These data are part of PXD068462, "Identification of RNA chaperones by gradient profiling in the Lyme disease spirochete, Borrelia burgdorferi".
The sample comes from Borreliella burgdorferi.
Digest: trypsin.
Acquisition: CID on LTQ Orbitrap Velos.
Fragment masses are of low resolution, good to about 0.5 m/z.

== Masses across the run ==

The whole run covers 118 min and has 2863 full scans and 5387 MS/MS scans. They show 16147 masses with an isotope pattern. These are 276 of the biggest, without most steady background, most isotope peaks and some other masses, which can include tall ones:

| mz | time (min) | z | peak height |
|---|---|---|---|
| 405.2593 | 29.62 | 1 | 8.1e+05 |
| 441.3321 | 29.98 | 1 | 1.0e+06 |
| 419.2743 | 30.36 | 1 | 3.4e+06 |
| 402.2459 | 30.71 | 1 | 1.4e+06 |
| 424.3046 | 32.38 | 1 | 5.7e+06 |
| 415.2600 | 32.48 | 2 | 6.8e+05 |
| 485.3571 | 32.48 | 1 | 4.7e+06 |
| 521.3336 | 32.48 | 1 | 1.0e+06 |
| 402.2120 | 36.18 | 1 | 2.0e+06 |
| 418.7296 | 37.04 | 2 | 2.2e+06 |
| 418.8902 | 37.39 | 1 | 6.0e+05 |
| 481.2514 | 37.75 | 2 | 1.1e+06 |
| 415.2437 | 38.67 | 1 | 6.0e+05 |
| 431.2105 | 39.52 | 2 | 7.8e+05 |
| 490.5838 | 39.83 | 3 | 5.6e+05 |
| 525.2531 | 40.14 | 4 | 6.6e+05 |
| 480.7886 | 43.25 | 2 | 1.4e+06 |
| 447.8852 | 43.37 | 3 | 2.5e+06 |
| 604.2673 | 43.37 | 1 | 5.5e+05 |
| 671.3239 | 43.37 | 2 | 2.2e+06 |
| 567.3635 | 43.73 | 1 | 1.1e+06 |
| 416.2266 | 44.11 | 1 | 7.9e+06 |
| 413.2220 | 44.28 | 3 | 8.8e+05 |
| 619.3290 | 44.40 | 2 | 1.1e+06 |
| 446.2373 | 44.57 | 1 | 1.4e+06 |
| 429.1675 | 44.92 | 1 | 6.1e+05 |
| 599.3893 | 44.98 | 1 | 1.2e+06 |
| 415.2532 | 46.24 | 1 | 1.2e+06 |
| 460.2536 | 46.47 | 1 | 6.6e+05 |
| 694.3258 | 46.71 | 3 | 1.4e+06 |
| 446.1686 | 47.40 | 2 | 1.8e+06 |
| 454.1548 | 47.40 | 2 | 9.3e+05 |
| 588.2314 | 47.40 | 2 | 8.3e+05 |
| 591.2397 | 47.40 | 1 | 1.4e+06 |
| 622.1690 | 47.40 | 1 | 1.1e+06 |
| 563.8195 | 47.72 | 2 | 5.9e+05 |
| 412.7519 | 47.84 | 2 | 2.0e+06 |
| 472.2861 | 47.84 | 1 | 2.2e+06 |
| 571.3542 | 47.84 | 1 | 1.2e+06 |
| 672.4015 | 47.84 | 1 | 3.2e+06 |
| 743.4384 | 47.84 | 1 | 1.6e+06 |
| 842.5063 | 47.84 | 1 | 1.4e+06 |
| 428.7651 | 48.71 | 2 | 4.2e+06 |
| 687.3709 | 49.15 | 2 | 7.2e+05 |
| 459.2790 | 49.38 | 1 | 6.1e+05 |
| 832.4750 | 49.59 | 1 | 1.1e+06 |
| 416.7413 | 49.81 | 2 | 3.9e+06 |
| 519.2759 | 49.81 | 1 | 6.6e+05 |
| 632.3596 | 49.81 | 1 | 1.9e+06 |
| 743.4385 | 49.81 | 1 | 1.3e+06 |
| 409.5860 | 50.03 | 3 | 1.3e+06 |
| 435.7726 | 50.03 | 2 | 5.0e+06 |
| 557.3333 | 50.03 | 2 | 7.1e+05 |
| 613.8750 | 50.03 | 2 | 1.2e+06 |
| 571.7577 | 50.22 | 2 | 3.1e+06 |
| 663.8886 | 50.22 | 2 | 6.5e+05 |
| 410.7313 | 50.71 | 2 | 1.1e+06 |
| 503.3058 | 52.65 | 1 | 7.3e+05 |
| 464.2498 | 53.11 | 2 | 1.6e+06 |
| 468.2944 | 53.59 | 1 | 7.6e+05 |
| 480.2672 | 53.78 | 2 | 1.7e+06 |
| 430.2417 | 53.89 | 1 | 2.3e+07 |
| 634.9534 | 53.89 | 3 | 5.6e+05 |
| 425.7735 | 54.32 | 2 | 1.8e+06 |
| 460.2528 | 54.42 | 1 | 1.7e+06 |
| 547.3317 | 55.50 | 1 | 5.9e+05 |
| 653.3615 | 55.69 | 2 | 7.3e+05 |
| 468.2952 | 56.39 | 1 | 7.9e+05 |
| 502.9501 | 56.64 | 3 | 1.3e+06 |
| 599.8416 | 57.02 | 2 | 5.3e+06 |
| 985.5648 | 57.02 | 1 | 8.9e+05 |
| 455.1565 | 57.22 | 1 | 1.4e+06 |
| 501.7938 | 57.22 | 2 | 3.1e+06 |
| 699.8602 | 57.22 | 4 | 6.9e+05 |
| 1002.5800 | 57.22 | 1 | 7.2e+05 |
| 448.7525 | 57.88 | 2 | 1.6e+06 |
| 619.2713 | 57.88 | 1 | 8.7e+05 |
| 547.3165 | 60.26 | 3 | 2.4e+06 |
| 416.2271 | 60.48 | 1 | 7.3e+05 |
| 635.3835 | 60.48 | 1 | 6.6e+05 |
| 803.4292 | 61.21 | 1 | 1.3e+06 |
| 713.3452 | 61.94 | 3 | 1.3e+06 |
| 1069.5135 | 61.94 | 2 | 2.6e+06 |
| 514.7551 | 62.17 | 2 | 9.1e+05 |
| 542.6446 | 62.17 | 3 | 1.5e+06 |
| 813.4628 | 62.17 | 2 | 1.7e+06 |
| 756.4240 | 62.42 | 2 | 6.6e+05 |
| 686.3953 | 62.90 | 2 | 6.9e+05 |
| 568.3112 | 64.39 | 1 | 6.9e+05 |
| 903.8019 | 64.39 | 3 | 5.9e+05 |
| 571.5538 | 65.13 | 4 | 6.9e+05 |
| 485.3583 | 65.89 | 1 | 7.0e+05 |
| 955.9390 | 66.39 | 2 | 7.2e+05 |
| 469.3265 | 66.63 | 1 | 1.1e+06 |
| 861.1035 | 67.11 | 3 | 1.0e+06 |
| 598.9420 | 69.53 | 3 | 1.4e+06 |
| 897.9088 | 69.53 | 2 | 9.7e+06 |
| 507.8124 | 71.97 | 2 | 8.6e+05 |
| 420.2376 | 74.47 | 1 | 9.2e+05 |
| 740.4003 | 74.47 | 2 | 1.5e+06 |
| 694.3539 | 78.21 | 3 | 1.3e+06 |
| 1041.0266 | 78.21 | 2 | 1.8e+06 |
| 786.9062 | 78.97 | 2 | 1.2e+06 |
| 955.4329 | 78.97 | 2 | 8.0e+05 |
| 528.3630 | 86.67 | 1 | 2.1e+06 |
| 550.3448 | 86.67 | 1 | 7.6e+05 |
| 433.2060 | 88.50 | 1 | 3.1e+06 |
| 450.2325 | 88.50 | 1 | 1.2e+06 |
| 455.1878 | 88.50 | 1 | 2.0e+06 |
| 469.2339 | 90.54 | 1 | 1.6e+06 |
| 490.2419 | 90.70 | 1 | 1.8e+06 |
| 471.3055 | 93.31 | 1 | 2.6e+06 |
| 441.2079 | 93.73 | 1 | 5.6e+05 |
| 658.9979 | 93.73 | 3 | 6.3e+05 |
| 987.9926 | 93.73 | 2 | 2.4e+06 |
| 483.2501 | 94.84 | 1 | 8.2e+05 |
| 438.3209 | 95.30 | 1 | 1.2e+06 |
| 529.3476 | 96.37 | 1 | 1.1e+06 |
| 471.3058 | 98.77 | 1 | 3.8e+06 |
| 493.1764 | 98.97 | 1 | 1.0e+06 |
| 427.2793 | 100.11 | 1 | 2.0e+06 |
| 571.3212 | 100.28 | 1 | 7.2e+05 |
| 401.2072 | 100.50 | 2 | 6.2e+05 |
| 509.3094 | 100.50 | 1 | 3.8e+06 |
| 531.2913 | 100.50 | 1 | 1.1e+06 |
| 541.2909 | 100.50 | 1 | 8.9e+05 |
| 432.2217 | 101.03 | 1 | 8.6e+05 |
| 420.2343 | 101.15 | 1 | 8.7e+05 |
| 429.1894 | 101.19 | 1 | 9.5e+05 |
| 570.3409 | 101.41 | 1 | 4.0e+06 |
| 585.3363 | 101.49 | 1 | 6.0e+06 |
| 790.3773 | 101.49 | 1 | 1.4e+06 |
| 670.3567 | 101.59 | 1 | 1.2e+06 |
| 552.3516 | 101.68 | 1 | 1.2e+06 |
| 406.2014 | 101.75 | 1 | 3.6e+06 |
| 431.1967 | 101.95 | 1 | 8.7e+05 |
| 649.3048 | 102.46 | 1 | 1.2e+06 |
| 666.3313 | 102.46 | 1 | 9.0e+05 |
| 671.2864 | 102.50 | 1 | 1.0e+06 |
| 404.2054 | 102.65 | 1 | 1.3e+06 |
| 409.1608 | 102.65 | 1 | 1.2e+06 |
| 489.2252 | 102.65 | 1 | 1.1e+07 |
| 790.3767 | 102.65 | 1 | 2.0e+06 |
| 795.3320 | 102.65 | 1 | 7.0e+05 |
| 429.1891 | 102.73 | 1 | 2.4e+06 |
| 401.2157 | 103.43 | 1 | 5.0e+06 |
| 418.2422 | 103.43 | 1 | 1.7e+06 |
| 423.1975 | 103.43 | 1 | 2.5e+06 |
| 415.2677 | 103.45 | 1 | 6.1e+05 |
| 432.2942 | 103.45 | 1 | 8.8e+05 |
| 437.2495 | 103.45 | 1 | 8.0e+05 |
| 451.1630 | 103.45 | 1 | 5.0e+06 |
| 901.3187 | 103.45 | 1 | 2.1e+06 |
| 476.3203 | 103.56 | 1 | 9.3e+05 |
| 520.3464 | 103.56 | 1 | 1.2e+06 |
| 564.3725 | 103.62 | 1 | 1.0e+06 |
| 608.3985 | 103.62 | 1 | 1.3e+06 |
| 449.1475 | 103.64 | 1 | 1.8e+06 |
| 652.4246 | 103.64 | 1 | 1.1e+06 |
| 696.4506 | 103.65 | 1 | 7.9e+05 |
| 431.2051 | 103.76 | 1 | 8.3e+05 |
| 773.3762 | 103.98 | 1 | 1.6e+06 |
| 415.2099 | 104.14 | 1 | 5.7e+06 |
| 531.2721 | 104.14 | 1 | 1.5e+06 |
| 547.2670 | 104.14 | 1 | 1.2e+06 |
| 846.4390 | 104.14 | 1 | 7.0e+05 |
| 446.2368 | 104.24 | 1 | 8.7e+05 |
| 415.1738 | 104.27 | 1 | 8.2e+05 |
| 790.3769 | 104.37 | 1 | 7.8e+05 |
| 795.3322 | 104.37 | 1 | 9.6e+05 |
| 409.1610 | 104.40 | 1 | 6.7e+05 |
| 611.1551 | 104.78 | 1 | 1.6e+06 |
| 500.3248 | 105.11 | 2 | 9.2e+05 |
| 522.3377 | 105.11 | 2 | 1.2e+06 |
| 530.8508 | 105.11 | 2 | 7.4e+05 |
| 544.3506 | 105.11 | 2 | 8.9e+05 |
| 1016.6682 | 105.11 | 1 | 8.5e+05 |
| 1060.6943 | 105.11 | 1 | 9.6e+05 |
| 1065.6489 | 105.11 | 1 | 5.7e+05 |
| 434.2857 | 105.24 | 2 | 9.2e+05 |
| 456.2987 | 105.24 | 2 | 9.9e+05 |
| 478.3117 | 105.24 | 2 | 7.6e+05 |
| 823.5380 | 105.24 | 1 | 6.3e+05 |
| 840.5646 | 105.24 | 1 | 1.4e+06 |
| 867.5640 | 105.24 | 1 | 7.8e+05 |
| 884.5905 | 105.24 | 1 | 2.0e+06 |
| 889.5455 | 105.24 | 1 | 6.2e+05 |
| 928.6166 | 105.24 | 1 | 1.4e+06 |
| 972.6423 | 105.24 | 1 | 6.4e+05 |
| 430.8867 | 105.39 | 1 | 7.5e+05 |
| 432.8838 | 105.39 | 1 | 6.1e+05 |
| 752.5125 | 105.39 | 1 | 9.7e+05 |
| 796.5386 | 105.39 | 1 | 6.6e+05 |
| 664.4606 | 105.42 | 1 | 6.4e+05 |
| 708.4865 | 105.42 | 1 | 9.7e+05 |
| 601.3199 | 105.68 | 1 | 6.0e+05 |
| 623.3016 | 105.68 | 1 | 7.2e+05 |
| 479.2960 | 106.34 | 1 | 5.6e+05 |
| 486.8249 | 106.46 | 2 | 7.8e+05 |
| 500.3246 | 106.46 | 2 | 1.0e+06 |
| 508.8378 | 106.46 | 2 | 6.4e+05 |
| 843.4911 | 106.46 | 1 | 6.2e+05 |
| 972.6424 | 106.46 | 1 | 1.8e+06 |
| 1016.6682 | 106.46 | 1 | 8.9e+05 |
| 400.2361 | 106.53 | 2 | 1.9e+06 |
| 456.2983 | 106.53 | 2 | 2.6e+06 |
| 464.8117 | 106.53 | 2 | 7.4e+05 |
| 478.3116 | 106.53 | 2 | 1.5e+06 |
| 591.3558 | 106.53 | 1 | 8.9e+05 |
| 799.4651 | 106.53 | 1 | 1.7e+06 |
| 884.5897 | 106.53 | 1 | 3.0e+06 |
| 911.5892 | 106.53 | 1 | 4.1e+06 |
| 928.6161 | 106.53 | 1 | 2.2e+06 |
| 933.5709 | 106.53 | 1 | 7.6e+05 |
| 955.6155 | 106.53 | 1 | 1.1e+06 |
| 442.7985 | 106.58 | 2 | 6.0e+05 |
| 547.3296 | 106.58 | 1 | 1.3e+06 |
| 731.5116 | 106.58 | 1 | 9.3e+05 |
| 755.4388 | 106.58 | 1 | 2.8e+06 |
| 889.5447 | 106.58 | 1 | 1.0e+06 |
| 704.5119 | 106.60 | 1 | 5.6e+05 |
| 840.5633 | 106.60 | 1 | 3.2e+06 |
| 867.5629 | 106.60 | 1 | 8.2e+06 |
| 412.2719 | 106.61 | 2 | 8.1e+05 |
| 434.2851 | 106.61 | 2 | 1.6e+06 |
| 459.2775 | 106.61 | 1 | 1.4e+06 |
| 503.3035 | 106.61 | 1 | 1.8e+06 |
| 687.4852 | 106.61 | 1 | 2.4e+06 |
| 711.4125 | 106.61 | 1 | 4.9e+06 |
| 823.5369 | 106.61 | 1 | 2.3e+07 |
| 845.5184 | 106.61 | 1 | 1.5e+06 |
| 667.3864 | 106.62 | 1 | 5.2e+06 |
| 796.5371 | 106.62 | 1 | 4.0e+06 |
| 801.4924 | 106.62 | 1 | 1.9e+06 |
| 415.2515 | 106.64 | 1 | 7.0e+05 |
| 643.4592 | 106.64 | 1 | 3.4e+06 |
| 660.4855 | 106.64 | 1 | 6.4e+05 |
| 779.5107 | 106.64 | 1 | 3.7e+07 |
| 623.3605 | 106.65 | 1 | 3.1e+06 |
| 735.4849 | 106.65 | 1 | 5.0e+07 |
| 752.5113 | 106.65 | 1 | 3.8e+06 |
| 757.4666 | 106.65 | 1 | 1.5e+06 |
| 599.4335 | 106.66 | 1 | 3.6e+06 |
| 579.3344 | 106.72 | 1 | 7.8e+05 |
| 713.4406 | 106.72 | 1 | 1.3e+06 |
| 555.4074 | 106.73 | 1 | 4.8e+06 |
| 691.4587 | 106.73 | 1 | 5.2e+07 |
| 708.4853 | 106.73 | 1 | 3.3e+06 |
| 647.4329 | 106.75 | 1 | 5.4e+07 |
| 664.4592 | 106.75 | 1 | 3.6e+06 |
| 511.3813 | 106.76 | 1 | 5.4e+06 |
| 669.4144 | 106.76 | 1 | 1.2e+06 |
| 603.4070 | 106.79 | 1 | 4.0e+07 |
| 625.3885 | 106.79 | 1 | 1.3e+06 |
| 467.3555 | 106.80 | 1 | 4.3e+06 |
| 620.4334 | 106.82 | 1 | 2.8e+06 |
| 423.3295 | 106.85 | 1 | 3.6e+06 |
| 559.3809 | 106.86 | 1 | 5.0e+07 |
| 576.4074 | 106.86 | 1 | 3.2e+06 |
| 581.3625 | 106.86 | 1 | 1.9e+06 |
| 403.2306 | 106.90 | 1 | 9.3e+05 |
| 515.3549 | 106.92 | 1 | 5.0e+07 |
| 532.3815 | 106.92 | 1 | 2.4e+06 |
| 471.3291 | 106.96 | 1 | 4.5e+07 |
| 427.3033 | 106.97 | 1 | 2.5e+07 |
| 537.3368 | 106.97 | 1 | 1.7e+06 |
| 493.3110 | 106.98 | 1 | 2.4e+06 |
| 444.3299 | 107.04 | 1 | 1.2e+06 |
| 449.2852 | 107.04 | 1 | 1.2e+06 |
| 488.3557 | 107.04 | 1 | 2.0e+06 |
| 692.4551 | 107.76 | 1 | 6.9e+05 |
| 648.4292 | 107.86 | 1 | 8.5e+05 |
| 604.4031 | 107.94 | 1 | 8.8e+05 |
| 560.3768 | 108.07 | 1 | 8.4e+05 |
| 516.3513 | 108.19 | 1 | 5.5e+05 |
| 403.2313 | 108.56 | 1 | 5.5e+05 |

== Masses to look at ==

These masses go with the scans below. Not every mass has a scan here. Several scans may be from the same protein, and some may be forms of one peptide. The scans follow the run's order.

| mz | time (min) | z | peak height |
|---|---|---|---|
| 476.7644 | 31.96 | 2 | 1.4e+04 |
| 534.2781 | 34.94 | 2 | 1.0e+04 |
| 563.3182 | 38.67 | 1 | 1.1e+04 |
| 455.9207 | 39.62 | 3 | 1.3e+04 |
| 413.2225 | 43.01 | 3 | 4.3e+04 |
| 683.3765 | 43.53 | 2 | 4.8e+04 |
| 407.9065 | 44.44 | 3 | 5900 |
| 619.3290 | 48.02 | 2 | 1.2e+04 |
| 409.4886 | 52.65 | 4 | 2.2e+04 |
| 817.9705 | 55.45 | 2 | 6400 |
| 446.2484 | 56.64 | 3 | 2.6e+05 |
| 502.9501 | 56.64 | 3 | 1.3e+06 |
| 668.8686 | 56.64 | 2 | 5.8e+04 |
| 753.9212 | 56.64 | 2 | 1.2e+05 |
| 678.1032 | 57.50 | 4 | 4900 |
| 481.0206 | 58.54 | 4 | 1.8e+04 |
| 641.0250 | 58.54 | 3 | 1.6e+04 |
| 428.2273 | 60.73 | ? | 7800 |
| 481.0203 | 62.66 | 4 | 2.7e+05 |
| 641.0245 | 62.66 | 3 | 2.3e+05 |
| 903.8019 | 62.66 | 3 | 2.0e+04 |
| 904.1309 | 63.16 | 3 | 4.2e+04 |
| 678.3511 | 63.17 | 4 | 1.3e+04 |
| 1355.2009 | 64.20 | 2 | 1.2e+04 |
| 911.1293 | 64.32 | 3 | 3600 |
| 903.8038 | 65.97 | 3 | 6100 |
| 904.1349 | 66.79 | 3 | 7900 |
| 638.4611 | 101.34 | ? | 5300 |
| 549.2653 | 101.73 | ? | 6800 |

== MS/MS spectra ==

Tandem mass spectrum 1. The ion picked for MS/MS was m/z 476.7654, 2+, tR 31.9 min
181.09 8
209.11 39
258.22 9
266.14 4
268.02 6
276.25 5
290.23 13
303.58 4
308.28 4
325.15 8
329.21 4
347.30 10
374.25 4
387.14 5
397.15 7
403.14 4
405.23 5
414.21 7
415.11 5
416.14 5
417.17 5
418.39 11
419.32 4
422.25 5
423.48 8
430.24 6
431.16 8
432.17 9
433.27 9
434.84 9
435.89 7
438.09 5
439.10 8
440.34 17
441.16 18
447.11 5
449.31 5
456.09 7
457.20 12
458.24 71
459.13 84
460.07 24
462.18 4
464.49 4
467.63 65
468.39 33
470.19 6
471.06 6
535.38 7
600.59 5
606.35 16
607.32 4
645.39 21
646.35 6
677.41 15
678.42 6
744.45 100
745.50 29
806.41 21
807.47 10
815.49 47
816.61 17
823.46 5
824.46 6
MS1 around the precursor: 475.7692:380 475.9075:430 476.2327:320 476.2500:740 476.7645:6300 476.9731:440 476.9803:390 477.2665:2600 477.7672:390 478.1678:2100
Suggested sequence: HAVNLAAEK [high, 99%]
Fragment assignments: a2+ 181.09 | b2+ 209.11 | y5++ 266.14 | y2+ 276.25 | b3-H2O+ 290.23 | b3+ 308.28 | y3-H2O+ 329.21 | y3+ 347.30 | b4-NH3+ 405.23 | y4+ 418.39 | b4+ 422.25 | prec-H2O++ 467.63 | b5+ 535.38 | b6+ 606.35 | b6+ isotope 607.32 | y6+ 645.39 | y6+ isotope 646.35 | b7+ 677.41 | b7+ isotope 678.42 | y7+ 744.45 | y7+ isotope 745.50 | b8+ 806.41 | b8+ isotope 807.47 | y8+ 815.49 | y8+ isotope 816.61

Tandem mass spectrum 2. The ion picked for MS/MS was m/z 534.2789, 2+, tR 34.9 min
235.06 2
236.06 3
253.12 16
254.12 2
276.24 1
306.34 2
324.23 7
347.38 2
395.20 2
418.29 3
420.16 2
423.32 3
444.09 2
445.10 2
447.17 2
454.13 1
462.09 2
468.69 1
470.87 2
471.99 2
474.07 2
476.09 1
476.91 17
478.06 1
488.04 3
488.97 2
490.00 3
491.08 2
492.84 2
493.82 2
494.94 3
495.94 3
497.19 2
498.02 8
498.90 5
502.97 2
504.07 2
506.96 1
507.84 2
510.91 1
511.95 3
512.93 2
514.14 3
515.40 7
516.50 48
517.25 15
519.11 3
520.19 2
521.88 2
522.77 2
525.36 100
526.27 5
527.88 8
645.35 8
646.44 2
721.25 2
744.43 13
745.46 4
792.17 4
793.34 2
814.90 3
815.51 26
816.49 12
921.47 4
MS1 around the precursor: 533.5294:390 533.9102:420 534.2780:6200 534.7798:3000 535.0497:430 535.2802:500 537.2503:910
Compared with scan 1, this peptide measures about 115.03 Da heavier. Shared peaks include scan 1's y4+, y6+, y7+ and y8+. Moved by the same mass: that scan's b2+ to 324.23 (b3+ here), b3+ to 423.32 (b4+ here), b6+ to 721.25 (b7+ here), b8+ to 921.47 (b9+ here).
Suggested sequence: DHAVNLAAEK [high, 99%]
Fragment assignments: b2-NH3+ 236.06 | b2+ 253.12 | b3+ 324.23 | y4+ 418.29 | b4+ 423.32 | y9++ 476.91 | prec-H2O++ 525.36 | y6+ 645.35 | y6+ isotope 646.44 | b7+ 721.25 | y7+ 744.43 | y7+ isotope 745.46 | y8+ 815.51 | y8+ isotope 816.49 | b9+ 921.47

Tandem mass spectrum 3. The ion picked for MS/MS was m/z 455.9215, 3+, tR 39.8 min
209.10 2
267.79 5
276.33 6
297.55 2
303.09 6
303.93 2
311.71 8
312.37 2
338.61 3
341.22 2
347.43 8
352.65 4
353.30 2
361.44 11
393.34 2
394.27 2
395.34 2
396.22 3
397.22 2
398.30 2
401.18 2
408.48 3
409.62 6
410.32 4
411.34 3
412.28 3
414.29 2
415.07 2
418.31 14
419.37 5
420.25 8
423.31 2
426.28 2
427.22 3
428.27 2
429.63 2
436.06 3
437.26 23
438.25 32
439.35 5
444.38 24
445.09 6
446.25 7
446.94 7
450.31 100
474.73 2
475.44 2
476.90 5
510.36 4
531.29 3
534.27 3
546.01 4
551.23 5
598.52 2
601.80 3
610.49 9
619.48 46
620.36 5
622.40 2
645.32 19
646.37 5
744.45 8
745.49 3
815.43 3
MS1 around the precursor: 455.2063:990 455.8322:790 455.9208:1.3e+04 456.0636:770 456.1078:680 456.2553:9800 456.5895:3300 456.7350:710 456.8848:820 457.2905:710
Compared with scan 2, this peptide measures about 298.20 Da heavier. Recurring here: that scan's y4+, y6+, y7+, y8+ and y9++. Shifted by that mass: that scan's b2+ to 551.23 (b5+ here), b3+ to 622.40 (b6+ here).
Suggested sequence: KGIDHAVNLAAEK [high, 99%]
Fragment assignments: y3+ 347.43 | b7++ 361.44 | y4+ 418.31 | y4+ isotope 419.37 | prec-H2O+++ 450.31 | y9++ 476.90 | b10++ 510.36 | y5+ 531.29 | b5+ 551.23 | b12++ or y12-H2O++ 610.49 | y12++ 619.48 | b6+ 622.40 | y6+ 645.32 | y6+ isotope 646.37 | y7+ 744.45 | y7+ isotope 745.49 | y8+ 815.43

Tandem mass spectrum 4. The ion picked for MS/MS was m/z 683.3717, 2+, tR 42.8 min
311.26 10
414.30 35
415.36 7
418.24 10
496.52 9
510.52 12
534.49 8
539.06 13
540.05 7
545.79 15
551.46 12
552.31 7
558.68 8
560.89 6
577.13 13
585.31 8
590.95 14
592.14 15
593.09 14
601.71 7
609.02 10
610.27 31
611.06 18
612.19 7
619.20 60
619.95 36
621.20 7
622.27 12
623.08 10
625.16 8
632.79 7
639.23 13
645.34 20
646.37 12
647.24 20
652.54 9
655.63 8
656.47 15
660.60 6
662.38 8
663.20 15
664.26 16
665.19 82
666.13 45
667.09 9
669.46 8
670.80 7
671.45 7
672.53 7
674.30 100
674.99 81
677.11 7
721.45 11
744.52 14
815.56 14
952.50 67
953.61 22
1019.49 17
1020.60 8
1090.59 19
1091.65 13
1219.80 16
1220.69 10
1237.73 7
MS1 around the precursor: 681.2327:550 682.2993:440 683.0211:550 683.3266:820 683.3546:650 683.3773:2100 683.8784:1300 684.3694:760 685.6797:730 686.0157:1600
Same neutral mass as scan 3, in a different charge state, but 3 min later. Recurring here: that scan's b5+, b6+, b10++, y4+, y6+, y7+, y8+ and y12++.
Suggested sequence: KGIDHAVNLAAEK [fairly high, 90%]
Fragment assignments: b4+ 414.30 | b4+ isotope 415.36 | y4+ 418.24 | b10++ 510.52 | y10++ or b5-NH3+ 534.49 | b5+ 551.46 | y11++ 590.95 | b12++ or y12-H2O++ 610.27 | y12++ 619.20 | b6+ 622.27 | y6+ 645.34 | prec-H2O++ 674.30 | b7+ 721.45 | y7+ 744.52 | y8+ 815.56 | y9+ 952.50 | y9+ isotope 953.61 | b10+ 1019.49 | b10+ isotope 1020.60 | b11+ 1090.59 | b11+ isotope 1091.65 | b12+ 1219.80 | b12+ isotope 1220.69 | y12+ 1237.73

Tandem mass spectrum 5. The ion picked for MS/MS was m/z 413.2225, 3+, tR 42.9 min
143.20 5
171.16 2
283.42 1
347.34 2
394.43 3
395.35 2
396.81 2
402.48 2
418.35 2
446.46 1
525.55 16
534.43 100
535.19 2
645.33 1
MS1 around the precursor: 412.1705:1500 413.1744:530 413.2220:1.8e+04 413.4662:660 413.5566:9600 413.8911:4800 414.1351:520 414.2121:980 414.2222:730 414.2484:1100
Compared with scan 3, this peptide measures about 128.10 Da lighter. Recurring here: that scan's y3+, y4+ and y6+.
Suggested sequence: GIDHAVNLAAEK [fairly high, 90%]
Fragment assignments: a2+ 143.20 | b2+ 171.16 | y3+ 347.34 | y11+++ 394.43 | y4+ 418.35 | y10-H2O++ 525.55 | y10++ 534.43 | y6+ 645.33

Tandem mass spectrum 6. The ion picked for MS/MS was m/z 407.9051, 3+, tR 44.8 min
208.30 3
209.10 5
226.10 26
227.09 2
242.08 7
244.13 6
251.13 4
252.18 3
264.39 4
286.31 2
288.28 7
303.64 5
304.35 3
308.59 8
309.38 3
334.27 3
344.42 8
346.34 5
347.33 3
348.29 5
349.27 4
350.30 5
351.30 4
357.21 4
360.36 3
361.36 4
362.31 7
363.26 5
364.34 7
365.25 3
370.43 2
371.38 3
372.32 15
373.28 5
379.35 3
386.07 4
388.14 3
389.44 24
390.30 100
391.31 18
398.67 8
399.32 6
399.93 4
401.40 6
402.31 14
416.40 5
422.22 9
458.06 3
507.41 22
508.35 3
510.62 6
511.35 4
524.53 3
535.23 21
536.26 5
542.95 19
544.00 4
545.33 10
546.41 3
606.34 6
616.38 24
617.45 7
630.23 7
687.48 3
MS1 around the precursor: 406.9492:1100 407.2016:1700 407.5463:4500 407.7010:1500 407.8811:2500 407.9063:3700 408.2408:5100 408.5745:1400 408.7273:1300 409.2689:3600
Relative to scan 1, the neutral mass is about 269.18 Da heavier. Recurring here: that scan's b2+, b4+, b5+ and b6+. Shifted by that mass: scan 1's y2+ to 545.33 (y4+ here), y3+ to 616.38 (y5+ here), y4+ to 687.48 (y6+ here).
Suggested sequence: HAVNLAAEKIR [high, 99%]
Fragment assignments: b2+ 209.10 | y2+ 288.28 | y3+ 416.40 | b4+ 422.22 | y9++ 507.41 | b5+ 535.23 | b5+ isotope 536.26 | y10++ 542.95 | y4+ 545.33 | y4+ isotope 546.41 | b6+ 606.34 | y5+ 616.38 | y5+ isotope 617.45 | y6+ 687.48

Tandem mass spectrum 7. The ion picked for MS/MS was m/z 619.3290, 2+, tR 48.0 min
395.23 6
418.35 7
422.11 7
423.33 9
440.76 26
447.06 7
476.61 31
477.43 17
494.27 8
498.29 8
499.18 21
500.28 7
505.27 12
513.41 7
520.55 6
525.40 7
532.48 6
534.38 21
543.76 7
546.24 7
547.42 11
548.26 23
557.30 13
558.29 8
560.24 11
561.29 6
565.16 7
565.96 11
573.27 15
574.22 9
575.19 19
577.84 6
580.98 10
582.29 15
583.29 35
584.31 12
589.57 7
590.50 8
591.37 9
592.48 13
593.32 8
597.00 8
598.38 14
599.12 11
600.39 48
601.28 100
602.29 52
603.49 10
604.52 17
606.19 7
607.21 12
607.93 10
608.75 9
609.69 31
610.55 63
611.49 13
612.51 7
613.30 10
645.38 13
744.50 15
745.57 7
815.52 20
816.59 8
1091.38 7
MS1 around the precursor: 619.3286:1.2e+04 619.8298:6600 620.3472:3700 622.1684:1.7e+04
The same neutral mass as scan 5, in a different charge state, but 5 min later. Shared peaks include scan 5's y4+, y6+ and y10++.
Suggested sequence: GIDHAVNLAAEK [high, 99%]
Fragment assignments: a4+ 395.23 | y4+ 418.35 | b4+ 423.33 | y9++ 476.61 | b5+ 494.27 | y5-H2O+ 513.41 | y10++ 534.38 | b6-H2O+ 575.19 | prec-H2O++ 610.55 | y6+ 645.38 | y7+ 744.50 | y7+ isotope 745.57 | y8+ 815.52 | y8+ isotope 816.59

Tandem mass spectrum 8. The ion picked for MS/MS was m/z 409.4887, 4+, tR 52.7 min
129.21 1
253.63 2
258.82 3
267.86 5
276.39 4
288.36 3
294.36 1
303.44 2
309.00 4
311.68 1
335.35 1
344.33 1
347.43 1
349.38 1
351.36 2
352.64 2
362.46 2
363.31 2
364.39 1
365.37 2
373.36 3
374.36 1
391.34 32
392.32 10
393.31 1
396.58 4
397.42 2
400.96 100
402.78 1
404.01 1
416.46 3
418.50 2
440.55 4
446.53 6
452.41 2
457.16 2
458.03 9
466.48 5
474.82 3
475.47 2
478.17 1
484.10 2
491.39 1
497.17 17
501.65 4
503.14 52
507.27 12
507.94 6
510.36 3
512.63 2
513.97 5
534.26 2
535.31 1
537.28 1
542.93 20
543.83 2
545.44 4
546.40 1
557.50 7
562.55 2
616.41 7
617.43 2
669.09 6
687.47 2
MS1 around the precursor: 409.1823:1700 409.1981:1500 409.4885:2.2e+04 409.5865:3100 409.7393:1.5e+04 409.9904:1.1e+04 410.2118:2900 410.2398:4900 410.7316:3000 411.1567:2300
Compared with scan 6, this peptide measures about 413.23 Da heavier. Recurring here: scan 6's y2+, y3+, y4+, y5+, y9++ and y10++.
Suggested sequence: KGIDHAVNLAAEKIR [high, 99%]
Fragment assignments: y2+ 288.36 | y7++ 400.96 | y3+ 416.46 | b8++ 418.50 | y8++ 458.03 | b9++ 474.82 | y14-H2O+++ 497.17 | y14+++ 503.14 | y9++ 507.27 | b10++ 510.36 | y10++ 542.93 | y4+ 545.44 | y4+ isotope 546.40 | y5+ 616.41 | y5+ isotope 617.43 | y12++ 669.09

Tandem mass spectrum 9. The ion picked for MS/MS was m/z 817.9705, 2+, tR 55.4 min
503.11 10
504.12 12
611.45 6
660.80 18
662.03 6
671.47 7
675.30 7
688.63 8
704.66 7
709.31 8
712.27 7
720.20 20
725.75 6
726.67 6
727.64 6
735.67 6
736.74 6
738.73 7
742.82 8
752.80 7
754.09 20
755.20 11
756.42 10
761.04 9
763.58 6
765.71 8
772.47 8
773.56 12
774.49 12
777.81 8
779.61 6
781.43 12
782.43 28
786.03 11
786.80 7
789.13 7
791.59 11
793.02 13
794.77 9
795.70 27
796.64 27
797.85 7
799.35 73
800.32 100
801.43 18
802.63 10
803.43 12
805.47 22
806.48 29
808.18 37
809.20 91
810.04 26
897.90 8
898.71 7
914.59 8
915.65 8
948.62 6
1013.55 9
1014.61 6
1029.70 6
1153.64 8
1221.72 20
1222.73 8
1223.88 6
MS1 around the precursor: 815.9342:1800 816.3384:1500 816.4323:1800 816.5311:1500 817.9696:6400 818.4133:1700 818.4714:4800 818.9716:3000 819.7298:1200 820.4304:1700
Compared with scan 3, this peptide measures about 269.18 Da heavier. Moved by the same mass, divided by the ion's charge: that scan's y5+ to 800.32 (y7+ here), y6+ to 914.59 (y8+ here), y7+ to 1013.55 (y9+ here), y9++ to 611.45 (y11++ here), y12++ to 754.09 (y14++ here).
Suggested sequence: KGIDHAVNLAAEKIR [high, 98%]
Fragment assignments: y11++ 611.45 | y14++ 754.09 | y7-H2O+ 782.43 | y7+ 800.32 | y7+ isotope 801.43 | prec-H2O++ 809.20 | y8+ 914.59 | b9+ 948.62 | y9+ 1013.55 | y9+ isotope 1014.61 | y11+ 1221.72 | y11+ isotope 1222.73

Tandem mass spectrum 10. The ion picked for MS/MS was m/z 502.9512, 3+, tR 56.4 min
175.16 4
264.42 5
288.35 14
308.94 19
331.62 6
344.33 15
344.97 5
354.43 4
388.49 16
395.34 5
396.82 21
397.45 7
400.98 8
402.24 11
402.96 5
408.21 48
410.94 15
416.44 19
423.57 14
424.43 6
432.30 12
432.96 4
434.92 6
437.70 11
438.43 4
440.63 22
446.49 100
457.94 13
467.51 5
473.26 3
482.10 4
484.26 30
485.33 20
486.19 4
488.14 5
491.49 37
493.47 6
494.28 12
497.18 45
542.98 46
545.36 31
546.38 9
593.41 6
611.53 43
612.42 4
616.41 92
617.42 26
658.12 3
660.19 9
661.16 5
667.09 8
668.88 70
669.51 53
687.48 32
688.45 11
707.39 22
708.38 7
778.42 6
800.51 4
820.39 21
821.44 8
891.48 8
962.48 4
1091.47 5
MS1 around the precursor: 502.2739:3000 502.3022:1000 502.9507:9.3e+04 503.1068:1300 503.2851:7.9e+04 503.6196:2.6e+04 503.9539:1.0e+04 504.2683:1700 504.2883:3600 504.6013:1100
Compared with scan 8, the neutral mass is about 128.09 Da lighter. Shared peaks include scan 8's y2+, y3+, y4+, y5+, y7++, y8++, y10++ and y12++. Moved by the same mass, divided by the ion's charge: scan 8's b8++ to 354.43 (b7++ here), b9++ to 410.94 (b8++ here).
Suggested sequence: GIDHAVNLAAEKIR [high, 99%]
Fragment assignments: y1+ 175.16 | y2+ 288.35 | y5++ 308.94 | y6++ 344.33 | b7++ 354.43 | y7++ 400.98 | y11+++ 408.21 | b8++ 410.94 | y3+ 416.44 | b9-H2O++ or b9-NH3++ 437.70 | b9++ or y12+++ 446.49 | y8++ 457.94 | b10++ 482.10 | y13+++ 484.26 | b5+ 494.28 | prec-H2O+++ 497.18 | y10++ 542.98 | y4+ 545.36 | b6+ 593.41 | y11++ 611.53 | y5+ 616.41 | y5+ isotope 617.42 | b13++ 667.09 | y12++ 668.88 | y6+ 687.48 | y6+ isotope 688.45 | b7+ 707.39 | b7+ isotope 708.38 | y7+ 800.51 | b8+ 820.39 | b8+ isotope 821.44 | b9+ 891.48 | b10+ 962.48 | b11+ 1091.47

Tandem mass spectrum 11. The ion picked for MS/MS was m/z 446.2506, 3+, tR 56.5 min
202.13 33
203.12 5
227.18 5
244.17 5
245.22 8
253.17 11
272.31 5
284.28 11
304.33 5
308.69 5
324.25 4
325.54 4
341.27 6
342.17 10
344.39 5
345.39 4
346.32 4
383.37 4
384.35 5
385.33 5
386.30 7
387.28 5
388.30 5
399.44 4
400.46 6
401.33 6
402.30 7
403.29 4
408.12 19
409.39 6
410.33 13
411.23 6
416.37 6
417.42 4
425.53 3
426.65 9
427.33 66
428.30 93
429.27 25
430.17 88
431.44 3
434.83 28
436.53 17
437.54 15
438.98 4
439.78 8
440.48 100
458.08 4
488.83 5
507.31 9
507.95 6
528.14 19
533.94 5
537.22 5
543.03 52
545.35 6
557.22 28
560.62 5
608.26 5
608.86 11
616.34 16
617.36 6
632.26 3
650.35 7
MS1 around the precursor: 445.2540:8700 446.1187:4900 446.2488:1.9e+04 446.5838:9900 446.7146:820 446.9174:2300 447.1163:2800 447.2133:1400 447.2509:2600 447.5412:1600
Against scan 6, this peptide measures about 115.04 Da heavier. Shared peaks include scan 6's y3+, y4+, y5+, y9++ and y10++. Moved by the same mass: that scan's b2+ to 324.25 (b3+ here), b4+ to 537.22 (b5+ here), b5+ to 650.35 (b6+ here).
Suggested sequence: DHAVNLAAEKIR [high, 99%]
Fragment assignments: b2+ 253.17 | b3+ 324.25 | y11+++ 408.12 | y3+ 416.37 | prec-H2O+++ 440.48 | y9++ 507.31 | b5+ 537.22 | y10++ 543.03 | y4+ 545.35 | y5+ 616.34 | y5+ isotope 617.36 | b6+ 650.35

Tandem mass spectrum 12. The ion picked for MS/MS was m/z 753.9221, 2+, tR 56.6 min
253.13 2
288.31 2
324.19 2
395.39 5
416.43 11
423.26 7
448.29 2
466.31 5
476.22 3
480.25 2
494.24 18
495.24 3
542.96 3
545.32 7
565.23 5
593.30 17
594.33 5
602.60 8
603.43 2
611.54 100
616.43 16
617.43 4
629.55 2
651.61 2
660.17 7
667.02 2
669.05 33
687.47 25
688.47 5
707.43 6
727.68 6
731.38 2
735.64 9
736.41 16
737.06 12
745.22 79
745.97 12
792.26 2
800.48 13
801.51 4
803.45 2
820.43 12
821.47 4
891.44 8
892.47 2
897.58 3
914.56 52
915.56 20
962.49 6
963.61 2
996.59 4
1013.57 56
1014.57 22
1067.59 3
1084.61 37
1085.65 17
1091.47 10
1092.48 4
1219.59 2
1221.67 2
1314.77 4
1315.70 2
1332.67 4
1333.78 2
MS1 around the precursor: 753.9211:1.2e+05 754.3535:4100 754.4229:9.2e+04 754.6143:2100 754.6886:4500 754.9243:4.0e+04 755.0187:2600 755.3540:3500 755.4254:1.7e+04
The same neutral mass as scan 10, at another charge and at about the same time. The peaks in common include that scan's y3+, y4+, y5+, y6+, y7+, y10++, y11++ and y12++.
Suggested sequence: GIDHAVNLAAEKIR [high, 99%]
Fragment assignments: y2+ 288.31 | y3+ 416.43 | b4+ 423.26 | a5+ 466.31 | b5-H2O+ 476.22 | b5+ 494.24 | b5+ isotope 495.24 | y10++ 542.96 | y4+ 545.32 | a6+ 565.23 | b6+ 593.30 | b6+ isotope 594.33 | y11++ 611.54 | y5+ 616.43 | y5+ isotope 617.43 | y12++ 669.05 | y6+ 687.47 | y6+ isotope 688.47 | b7+ 707.43 | prec-H2O++ 745.22 | y7+ 800.48 | y7+ isotope 801.51 | b8-NH3+ 803.45 | b8+ 820.43 | b8+ isotope 821.47 | b9+ 891.44 | b9+ isotope 892.47 | y8-NH3+ 897.58 | y8+ 914.56 | y8+ isotope 915.56 | b10+ 962.49 | b10+ isotope 963.61 | y9-NH3+ 996.59 | y9+ 1013.57 | y9+ isotope 1014.57 | y10-NH3+ 1067.59 | y10+ 1084.61 | y10+ isotope 1085.65 | b11+ 1091.47 | b11+ isotope 1092.48 | b12+ 1219.59 | y11+ 1221.67 | b13-H2O+ 1314.77 | b13+ 1332.67 | b13+ isotope 1333.78

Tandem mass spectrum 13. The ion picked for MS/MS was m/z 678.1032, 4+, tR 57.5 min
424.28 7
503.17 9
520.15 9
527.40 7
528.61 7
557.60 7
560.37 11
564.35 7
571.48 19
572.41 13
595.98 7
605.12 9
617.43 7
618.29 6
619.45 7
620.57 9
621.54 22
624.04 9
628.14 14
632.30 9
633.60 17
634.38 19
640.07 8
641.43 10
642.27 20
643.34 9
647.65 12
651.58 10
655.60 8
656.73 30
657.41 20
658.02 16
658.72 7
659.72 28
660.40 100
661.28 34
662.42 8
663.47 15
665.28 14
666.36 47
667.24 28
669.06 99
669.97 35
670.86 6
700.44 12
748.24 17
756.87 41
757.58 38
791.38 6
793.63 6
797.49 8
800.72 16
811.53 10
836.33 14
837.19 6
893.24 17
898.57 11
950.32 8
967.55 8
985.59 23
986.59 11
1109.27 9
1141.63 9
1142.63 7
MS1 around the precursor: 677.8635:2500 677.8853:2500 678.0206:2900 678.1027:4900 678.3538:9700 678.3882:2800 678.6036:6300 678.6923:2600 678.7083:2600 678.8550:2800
Suggested sequence: KITTKEEIAQVASISANNDSYIGEK [fairly high, 90%]
Fragment assignments: b11++ 621.54 | b12++ 656.73 | b13++ 700.44 | b14++ 756.87 | b15++ 800.72 | y7+ 811.53 | b16++ 836.33 | b17++ 893.24 | b18++ 950.32

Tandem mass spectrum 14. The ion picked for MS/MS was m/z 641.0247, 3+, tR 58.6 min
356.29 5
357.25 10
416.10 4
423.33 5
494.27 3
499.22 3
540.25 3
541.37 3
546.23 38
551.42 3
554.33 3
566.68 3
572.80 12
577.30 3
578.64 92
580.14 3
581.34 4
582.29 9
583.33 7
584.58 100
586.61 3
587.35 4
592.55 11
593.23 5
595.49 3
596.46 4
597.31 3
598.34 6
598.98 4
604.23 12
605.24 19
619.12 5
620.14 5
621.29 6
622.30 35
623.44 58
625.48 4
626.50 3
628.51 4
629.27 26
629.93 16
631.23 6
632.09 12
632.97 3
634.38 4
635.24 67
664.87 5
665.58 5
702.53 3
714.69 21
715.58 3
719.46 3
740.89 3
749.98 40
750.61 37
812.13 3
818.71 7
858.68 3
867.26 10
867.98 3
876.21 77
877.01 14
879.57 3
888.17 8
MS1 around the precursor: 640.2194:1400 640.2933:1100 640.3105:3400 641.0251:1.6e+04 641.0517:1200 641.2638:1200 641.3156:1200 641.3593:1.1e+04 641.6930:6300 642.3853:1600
Against scan 10, this peptide measures about 414.22 Da heavier. Recurring here: scan 10's b5+ and b6+. Moved by the same mass, divided by the ion's charge: scan 10's y2+ to 702.53 (y6+ here), y10++ to 749.98 (y14++ here), y12++ to 876.21 (y16++ here), y13+++ to 622.30 (y17+++ here).
Suggested sequence: GIDHAVNLAAEKIRQSAK [high, 99%]
Fragment assignments: b4+ 423.33 | b5+ 494.27 | b11++ or y15+++ 546.23 | y16+++ 584.58 | b17+++ 592.55 | b6+ 593.23 | y17+++ 622.30 | prec-H2O+++ 635.24 | y6+ 702.53 | y13++ 714.69 | y14++ 749.98 | y16-H2O++ 867.26 | y16++ 876.21

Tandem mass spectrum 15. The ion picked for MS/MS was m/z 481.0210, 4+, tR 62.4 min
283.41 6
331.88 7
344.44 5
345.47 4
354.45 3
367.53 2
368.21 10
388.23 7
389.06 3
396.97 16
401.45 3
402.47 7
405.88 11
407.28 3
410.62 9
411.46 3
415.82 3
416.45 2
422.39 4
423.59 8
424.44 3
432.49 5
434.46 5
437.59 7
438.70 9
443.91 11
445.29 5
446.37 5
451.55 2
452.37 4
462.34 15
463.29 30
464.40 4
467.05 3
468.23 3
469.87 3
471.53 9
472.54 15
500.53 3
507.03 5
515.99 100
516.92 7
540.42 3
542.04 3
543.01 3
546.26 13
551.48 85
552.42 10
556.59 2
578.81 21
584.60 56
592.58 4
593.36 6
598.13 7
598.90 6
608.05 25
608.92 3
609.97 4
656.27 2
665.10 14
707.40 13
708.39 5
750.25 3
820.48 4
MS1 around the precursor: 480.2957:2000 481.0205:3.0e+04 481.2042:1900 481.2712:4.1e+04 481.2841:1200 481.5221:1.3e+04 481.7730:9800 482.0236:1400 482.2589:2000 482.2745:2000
Relative to scan 10, the neutral mass is about 414.22 Da heavier. Recurring here: scan 10's b6+, b7+, b8+ and b8++. Moved by the same mass, divided by the ion's charge: scan 10's y5++ to 515.99 (y9++ here), y6++ to 551.48 (y10++ here), y7++ to 608.05 (y11++ here), y8++ to 665.10 (y12++ here).
Suggested sequence: GIDHAVNLAAEKIRQSAK [high, 99%]
Fragment assignments: y10+++ 368.21 | y11+++ 405.88 | b8++ 410.62 | y12+++ 443.91 | y9++ 515.99 | b11++ or y15+++ 546.26 | y10++ 551.48 | y16+++ 584.60 | b6+ 593.36 | y11++ 608.05 | y12++ 665.10 | b7+ 707.40 | b7+ isotope 708.39 | b8+ 820.48

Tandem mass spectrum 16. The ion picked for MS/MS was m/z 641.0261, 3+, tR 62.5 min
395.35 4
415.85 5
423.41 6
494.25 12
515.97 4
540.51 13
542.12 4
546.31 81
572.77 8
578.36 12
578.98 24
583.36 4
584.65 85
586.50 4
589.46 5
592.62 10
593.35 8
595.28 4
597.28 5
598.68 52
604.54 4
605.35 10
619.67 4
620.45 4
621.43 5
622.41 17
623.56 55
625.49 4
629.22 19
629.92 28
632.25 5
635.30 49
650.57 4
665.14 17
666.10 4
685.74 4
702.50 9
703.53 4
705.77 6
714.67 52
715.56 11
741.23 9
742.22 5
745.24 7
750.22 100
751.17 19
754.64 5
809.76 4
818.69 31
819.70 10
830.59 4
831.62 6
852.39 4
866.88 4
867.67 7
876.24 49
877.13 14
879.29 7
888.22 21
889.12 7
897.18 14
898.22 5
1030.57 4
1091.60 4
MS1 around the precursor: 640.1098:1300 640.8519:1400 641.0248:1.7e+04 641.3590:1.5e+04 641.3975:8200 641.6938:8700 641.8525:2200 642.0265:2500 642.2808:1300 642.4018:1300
The same neutral mass as scan 15, at another charge and at about the same time. Recurring here: scan 15's b6+, y9++, y12++ and y16+++.
Suggested sequence: GIDHAVNLAAEKIRQSAK [high, 99%]
Fragment assignments: b5+ 494.25 | y9++ 515.97 | b11++ or y15+++ 546.31 | y16+++ 584.65 | y5+ 589.46 | b17+++ 592.62 | b6+ 593.35 | y17+++ 622.41 | prec-H2O+++ 635.30 | y12++ 665.14 | y6+ 702.50 | y6+ isotope 703.53 | y13++ 714.67 | y14++ 750.22 | y15++ 818.69 | y7+ 830.59 | y16++ 876.24 | b17++ 888.22 | y9+ 1030.57 | b11+ 1091.60

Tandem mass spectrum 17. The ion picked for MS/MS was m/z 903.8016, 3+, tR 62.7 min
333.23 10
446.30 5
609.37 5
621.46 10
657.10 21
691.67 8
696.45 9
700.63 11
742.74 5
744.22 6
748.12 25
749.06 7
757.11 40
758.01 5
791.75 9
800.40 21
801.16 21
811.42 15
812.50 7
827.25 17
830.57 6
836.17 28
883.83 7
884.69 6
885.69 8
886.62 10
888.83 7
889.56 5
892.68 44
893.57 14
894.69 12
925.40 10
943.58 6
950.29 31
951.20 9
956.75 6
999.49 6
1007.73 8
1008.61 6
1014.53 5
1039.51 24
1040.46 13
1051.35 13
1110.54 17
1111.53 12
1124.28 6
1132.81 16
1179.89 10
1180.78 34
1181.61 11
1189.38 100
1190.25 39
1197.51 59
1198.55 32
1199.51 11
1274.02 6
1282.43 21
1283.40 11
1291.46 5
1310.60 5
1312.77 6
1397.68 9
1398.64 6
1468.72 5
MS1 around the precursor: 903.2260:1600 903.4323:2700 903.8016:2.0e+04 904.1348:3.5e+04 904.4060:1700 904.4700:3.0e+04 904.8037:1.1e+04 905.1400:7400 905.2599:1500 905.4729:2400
The same neutral mass as scan 13, in a different charge state, but 5 min later. Recurring here: scan 13's b11++, b12++, b13++, b14++, b15++, b16++, b18++ and y7+.
Suggested sequence: KITTKEEIAQVASISANNDSYIGEK [high, 99%]
Fragment assignments: y3+ 333.23 | y4+ 446.30 | y5+ 609.37 | b11++ 621.46 | b12++ 657.10 | y6+ 696.45 | b13++ 700.63 | b14-H2O++ 748.12 | b14++ 757.11 | b15-H2O++ 791.75 | b15++ 800.40 | y7+ 811.42 | b16-H2O++ 827.25 | b7+ 830.57 | b16++ 836.17 | b17++ 892.68 | y8+ 925.40 | b8+ 943.58 | b18++ 950.29 | b19++ 1007.73 | b9+ 1014.53 | y9+ 1039.51 | y9+ isotope 1040.46 | b20++ 1051.35 | y10+ 1110.54 | y10+ isotope 1111.53 | b21++ 1132.81 | b22++ 1189.38 | y11+ 1197.51 | y11+ isotope 1198.55 | b24++ or y24-H2O++ 1282.43 | y24++ 1291.46 | y12+ 1310.60 | b12+ 1312.77 | y13+ 1397.68 | y13+ isotope 1398.64 | y14+ 1468.72

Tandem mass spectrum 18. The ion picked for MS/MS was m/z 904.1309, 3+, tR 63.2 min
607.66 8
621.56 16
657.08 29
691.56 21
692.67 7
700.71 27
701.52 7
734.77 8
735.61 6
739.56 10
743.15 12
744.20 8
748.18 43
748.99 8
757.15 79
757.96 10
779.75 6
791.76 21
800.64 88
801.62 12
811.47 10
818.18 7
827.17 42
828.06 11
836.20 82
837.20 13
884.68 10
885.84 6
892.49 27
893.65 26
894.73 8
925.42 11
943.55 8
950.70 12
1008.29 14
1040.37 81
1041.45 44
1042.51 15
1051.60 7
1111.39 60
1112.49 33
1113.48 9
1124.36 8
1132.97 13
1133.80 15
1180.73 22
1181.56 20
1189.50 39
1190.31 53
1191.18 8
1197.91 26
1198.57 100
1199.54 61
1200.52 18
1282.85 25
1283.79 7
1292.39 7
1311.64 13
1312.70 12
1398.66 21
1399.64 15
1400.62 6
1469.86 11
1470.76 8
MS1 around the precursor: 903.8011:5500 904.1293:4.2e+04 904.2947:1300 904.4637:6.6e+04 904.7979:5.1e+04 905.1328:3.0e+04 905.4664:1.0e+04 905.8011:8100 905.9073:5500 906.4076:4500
Against scan 13, this peptide measures about 0.99 Da heavier. The peaks in common include scan 13's b11++, b12++, b13++, b14++, b15++, b16++, b18++ and y7+.
Suggested sequence: KITTKEEIAQVASISAN(deam)NDSYIGEK [fairly high, 85%]; alternatively KITTKEEIAQVASISANN(deam)DSYIGEK [very low, 15%]
Positional isomers that this scan does not fully resolve.
Fragment assignments (top candidate): b11++ 621.56 | b12++ 657.08 | b13++ 700.71 | b14-H2O++ 748.18 | b14++ 757.15 | b15++ 800.64 | y7+ 811.47 | b16-H2O++ 827.17 | b16++ 836.20 | y17++ or b17-H2O++ 884.68 | y8+ 925.42 | b8+ 943.55 | b18++ 950.70 | b19++ 1008.29 | y9+ 1040.37 | y9+ isotope 1041.45 | b20++ 1051.60 | y10+ 1111.39 | y10+ isotope 1112.49 | b21++ 1132.97 | b22++ 1189.50 | y11+ 1198.57 | y11+ isotope 1199.54 | b24++ or y24-H2O++ 1282.85 | y12+ 1311.64 | y13+ 1398.66

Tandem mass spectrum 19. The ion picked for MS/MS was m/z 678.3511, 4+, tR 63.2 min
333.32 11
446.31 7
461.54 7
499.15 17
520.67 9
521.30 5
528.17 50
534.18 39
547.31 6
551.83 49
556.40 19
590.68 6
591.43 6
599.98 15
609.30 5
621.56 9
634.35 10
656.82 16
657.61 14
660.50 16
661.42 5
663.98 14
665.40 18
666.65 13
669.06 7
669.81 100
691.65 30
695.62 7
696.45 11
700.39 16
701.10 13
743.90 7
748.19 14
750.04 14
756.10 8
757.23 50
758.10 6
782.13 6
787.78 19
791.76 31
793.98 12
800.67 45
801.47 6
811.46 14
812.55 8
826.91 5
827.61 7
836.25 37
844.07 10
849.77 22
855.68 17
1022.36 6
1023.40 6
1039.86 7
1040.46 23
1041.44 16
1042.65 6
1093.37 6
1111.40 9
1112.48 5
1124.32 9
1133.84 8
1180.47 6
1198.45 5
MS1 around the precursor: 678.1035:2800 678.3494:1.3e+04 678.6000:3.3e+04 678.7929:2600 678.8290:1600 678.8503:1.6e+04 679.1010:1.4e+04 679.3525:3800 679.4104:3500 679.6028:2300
The same neutral mass as scan 18, at another charge and at about the same time. A modification may sit on another residue here, which would move the fragments between the two sites. Recurring here: scan 18's b11++, b14++, b15++, b16++, y7+, y9+, y10+ and y11+.
Suggested sequence: KITTKEEIAQVASISANN(deam)DSYIGEK [low, 55%]; alternatively KITTKEEIAQVASISAN(deam)NDSYIGEK [low, 40%]
Positional isomers that this scan does not fully resolve.
Fragment assignments (top candidate): y3+ 333.32 | y4+ 446.31 | y9++ 520.67 | b15+++ 534.18 | y10++ 556.40 | y11++ 599.98 | y5+ 609.30 | b11++ 621.56 | b18+++ 634.35 | y6+ 696.45 | b14-H2O++ 748.19 | b14++ 757.23 | b15++ 800.67 | y7+ 811.46 | y7+ isotope 812.55 | b16++ 836.25 | b24+++ or y24-H2O+++ 855.68 | y9-H2O+ 1022.36 | y9+ 1040.46 | y9+ isotope 1041.44 | y10+ 1111.40 | y10+ isotope 1112.48 | y11+ 1198.45

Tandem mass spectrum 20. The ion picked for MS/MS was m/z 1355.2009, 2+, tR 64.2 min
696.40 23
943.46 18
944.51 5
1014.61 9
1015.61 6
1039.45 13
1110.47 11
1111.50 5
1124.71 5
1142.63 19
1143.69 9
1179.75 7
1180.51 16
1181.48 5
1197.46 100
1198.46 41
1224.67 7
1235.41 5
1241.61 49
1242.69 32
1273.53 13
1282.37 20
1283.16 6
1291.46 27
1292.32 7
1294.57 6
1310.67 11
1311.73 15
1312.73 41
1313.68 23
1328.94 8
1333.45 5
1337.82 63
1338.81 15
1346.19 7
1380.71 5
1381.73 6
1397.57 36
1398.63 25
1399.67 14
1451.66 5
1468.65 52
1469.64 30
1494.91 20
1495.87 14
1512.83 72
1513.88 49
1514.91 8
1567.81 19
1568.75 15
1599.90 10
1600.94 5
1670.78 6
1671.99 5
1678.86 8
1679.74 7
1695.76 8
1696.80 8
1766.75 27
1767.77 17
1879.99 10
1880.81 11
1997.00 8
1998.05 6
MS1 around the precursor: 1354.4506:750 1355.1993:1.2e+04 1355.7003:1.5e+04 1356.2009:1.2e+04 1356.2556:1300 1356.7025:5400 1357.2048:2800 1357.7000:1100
Same neutral mass as scan 17, in a different charge state. Recurring here: that scan's y6+, y9+, y10+, y11+, y12+, y13+, y14+ and y24++.
Suggested sequence: KITTKEEIAQVASISANNDSYIGEK [high, 99%]
Fragment assignments: y6+ 696.40 | b8+ 943.46 | b8+ isotope 944.51 | b9+ 1014.61 | b9+ isotope 1015.61 | y9+ 1039.45 | y10+ 1110.47 | y10+ isotope 1111.50 | b10+ 1142.63 | b10+ isotope 1143.69 | y11-NH3+ 1180.51 | y11-NH3+ isotope 1181.48 | y11+ 1197.46 | y11+ isotope 1198.46 | b11-NH3+ 1224.67 | b11+ 1241.61 | b11+ isotope 1242.69 | b24++ or y24-H2O++ 1282.37 | y24++ 1291.46 | b12-H2O+ 1294.57 | y12+ 1310.67 | b12+ 1312.73 | b12+ isotope 1313.68 | prec-H2O++ 1346.19 | y13-NH3+ 1380.71 | b13-H2O+ 1381.73 | y13+ 1397.57 | y13+ isotope 1398.63 | y14-NH3+ 1451.66 | y14+ 1468.65 | y14+ isotope 1469.64 | b14-H2O+ 1494.91 | b14-H2O+ isotope 1495.87 | b14+ 1512.83 | b14+ isotope 1513.88 | y15+ 1567.81 | y15+ isotope 1568.75 | b15+ 1599.90 | b15+ isotope 1600.94 | b16+ 1670.78 | y16-NH3+ 1678.86 | y16-NH3+ isotope 1679.74 | y16+ 1695.76 | y16+ isotope 1696.80 | y17+ 1766.75 | y17+ isotope 1767.77 | y18+ 1879.99 | y18+ isotope 1880.81 | b19-NH3+ 1997.00 | b19-NH3+ isotope 1998.05

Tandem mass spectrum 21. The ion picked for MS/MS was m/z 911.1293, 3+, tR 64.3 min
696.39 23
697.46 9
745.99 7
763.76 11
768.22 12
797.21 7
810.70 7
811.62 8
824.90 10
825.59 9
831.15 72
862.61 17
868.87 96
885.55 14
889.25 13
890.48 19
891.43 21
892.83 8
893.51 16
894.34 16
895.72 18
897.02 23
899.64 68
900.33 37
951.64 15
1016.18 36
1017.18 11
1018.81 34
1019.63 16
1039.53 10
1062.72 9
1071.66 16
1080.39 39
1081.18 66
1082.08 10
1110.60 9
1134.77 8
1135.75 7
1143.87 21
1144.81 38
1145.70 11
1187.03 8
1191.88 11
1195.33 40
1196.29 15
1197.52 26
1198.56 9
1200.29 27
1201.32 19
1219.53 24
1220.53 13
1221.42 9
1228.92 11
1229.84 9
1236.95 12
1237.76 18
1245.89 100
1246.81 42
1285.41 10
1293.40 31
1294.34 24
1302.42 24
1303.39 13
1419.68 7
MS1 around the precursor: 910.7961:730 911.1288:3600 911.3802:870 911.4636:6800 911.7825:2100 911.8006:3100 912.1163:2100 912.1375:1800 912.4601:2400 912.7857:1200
Suggested sequence: not identified

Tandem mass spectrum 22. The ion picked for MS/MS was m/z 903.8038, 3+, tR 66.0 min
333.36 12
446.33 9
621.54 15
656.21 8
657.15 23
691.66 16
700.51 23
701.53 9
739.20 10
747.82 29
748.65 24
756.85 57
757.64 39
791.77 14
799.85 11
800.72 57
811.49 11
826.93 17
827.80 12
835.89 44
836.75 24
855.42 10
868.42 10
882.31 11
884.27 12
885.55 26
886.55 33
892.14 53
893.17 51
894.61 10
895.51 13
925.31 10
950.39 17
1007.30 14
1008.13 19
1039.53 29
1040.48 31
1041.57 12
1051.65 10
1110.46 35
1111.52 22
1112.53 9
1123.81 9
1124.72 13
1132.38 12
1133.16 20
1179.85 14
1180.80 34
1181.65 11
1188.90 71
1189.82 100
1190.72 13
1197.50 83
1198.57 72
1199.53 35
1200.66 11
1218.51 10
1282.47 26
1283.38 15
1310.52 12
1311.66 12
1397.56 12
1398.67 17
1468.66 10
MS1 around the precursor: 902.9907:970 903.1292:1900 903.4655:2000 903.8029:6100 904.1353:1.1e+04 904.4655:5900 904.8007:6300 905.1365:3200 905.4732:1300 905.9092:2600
Same neutral mass as scan 20, at another charge, but 2 min later. The peaks in common include scan 20's y9+, y10+, y11+, y12+, y13+ and y14+.
Suggested sequence: KITTKEEIAQVASISANNDSYIGEK [high, 99%]
Fragment assignments: y3+ 333.36 | y4+ 446.33 | b11++ 621.54 | b12++ 657.15 | b13++ 700.51 | b14++ 756.85 | b15++ 800.72 | y7+ 811.49 | b16-H2O++ 826.93 | b16++ 835.89 | y17++ or b17-H2O++ 884.27 | y8+ 925.31 | b18++ 950.39 | y9+ 1039.53 | y10+ 1110.46 | y10+ isotope 1111.52 | b22++ 1188.90 | y11+ 1197.50 | y11+ isotope 1198.57 | y12+ 1310.52 | y12+ isotope 1311.66 | y13+ 1397.56 | y14+ 1468.66

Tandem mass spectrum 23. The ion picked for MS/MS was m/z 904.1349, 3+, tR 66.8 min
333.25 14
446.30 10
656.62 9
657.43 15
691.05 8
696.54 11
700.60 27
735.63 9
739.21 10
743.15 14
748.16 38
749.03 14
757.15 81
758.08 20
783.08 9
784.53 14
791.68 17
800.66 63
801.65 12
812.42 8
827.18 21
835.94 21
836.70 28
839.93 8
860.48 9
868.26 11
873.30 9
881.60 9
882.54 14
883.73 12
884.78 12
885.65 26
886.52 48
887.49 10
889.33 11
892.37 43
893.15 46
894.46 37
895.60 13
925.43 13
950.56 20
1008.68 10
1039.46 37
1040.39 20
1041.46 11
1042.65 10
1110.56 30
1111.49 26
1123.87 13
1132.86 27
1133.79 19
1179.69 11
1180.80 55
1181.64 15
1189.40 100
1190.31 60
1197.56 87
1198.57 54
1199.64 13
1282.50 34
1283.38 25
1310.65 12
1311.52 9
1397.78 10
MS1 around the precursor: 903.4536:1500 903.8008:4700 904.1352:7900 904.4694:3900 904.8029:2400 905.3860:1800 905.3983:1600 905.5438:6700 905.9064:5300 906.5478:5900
Suggested sequence: KITTKEEIAQVASISANNDSYIGEK via the M+1 peak [low, 45%]; alternatively KITTKEEIAQ(deam)VASISANNDSYIGEK [very low, 30%]
Fragment assignments (top candidate): y3+ 333.25 | y4+ 446.30 | y6+ 696.54 | b13++ 700.60 | b14-H2O++ 748.16 | b14++ 757.15 | y15++ 784.53 | b15-H2O++ 791.68 | b15++ 800.66 | b7-H2O+ or b23+++ 812.42 | b16-H2O++ 827.18 | b16++ 835.94 | b17++ 893.15 | y8+ 925.43 | y9+ 1039.46 | y9+ isotope 1040.39 | y10+ 1110.56 | y10+ isotope 1111.49 | b21++ 1132.86 | b22++ 1189.40 | y11+ 1197.56 | y11+ isotope 1198.57 | b24++ 1282.50 | y12+ 1310.65 | y12+ isotope 1311.52 | y13+ 1397.78

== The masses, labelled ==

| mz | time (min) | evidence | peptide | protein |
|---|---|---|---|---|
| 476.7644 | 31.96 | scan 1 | HAVNLAAEK | groEL |
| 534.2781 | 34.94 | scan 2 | DHAVNLAAEK | groEL |
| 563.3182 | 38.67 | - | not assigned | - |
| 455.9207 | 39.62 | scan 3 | KGIDHAVNLAAEK | groEL |
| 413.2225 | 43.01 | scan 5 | GIDHAVNLAAEK | groEL |
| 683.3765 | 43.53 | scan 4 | KGIDHAVNLAAEK | groEL |
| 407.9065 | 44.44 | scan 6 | HAVNLAAEKIR | groEL |
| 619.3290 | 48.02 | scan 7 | GIDHAVNLAAEK | groEL |
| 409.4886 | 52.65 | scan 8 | KGIDHAVNLAAEKIR | groEL |
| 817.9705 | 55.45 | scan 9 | KGIDHAVNLAAEKIR | groEL |
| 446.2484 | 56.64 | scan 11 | DHAVNLAAEKIR | groEL |
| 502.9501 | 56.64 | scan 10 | GIDHAVNLAAEKIR | groEL |
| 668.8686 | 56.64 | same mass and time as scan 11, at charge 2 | DHAVNLAAEKIR | groEL |
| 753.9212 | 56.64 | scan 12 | GIDHAVNLAAEKIR | groEL |
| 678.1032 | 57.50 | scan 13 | KITTKEEIAQVASISANNDSYIGEK | groEL |
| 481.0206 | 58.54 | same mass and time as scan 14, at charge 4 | GIDHAVNLAAEKIRQSAK | groEL |
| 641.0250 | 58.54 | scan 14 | GIDHAVNLAAEKIRQSAK | groEL |
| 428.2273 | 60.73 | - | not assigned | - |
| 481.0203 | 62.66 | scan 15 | GIDHAVNLAAEKIRQSAK | groEL |
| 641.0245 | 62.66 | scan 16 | GIDHAVNLAAEKIRQSAK | groEL |
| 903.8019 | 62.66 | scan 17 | KITTKEEIAQVASISANNDSYIGEK | groEL |
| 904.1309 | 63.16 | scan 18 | KITTKEEIAQVASISAN(deam)NDSYIGEK (site uncertain) | groEL |
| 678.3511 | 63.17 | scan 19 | KITTKEEIAQVASISANN(deam)DSYIGEK (site uncertain) | groEL |
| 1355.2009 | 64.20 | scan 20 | KITTKEEIAQVASISANNDSYIGEK | groEL |
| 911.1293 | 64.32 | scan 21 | not assigned | - |
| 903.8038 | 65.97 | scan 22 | KITTKEEIAQVASISANNDSYIGEK | groEL |
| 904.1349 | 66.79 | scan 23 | KITTKEEIAQVASISANNDSYIGEK via the M+1 peak (only a guess) | groEL, if the peptide is right |
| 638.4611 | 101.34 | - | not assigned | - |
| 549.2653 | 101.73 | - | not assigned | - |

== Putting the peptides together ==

- Scans 1, 2, 3, 4, 5, 6, 7, 8, 9, 10, 11, 12, 13, 14, 15, 16, 17, 18, 19, 20 and 22: 10 peptides of Chaperonin GroEL (groEL, P0C923). These scans cover residues 117-160 of its 545 residues. Scan 23 may belong here too.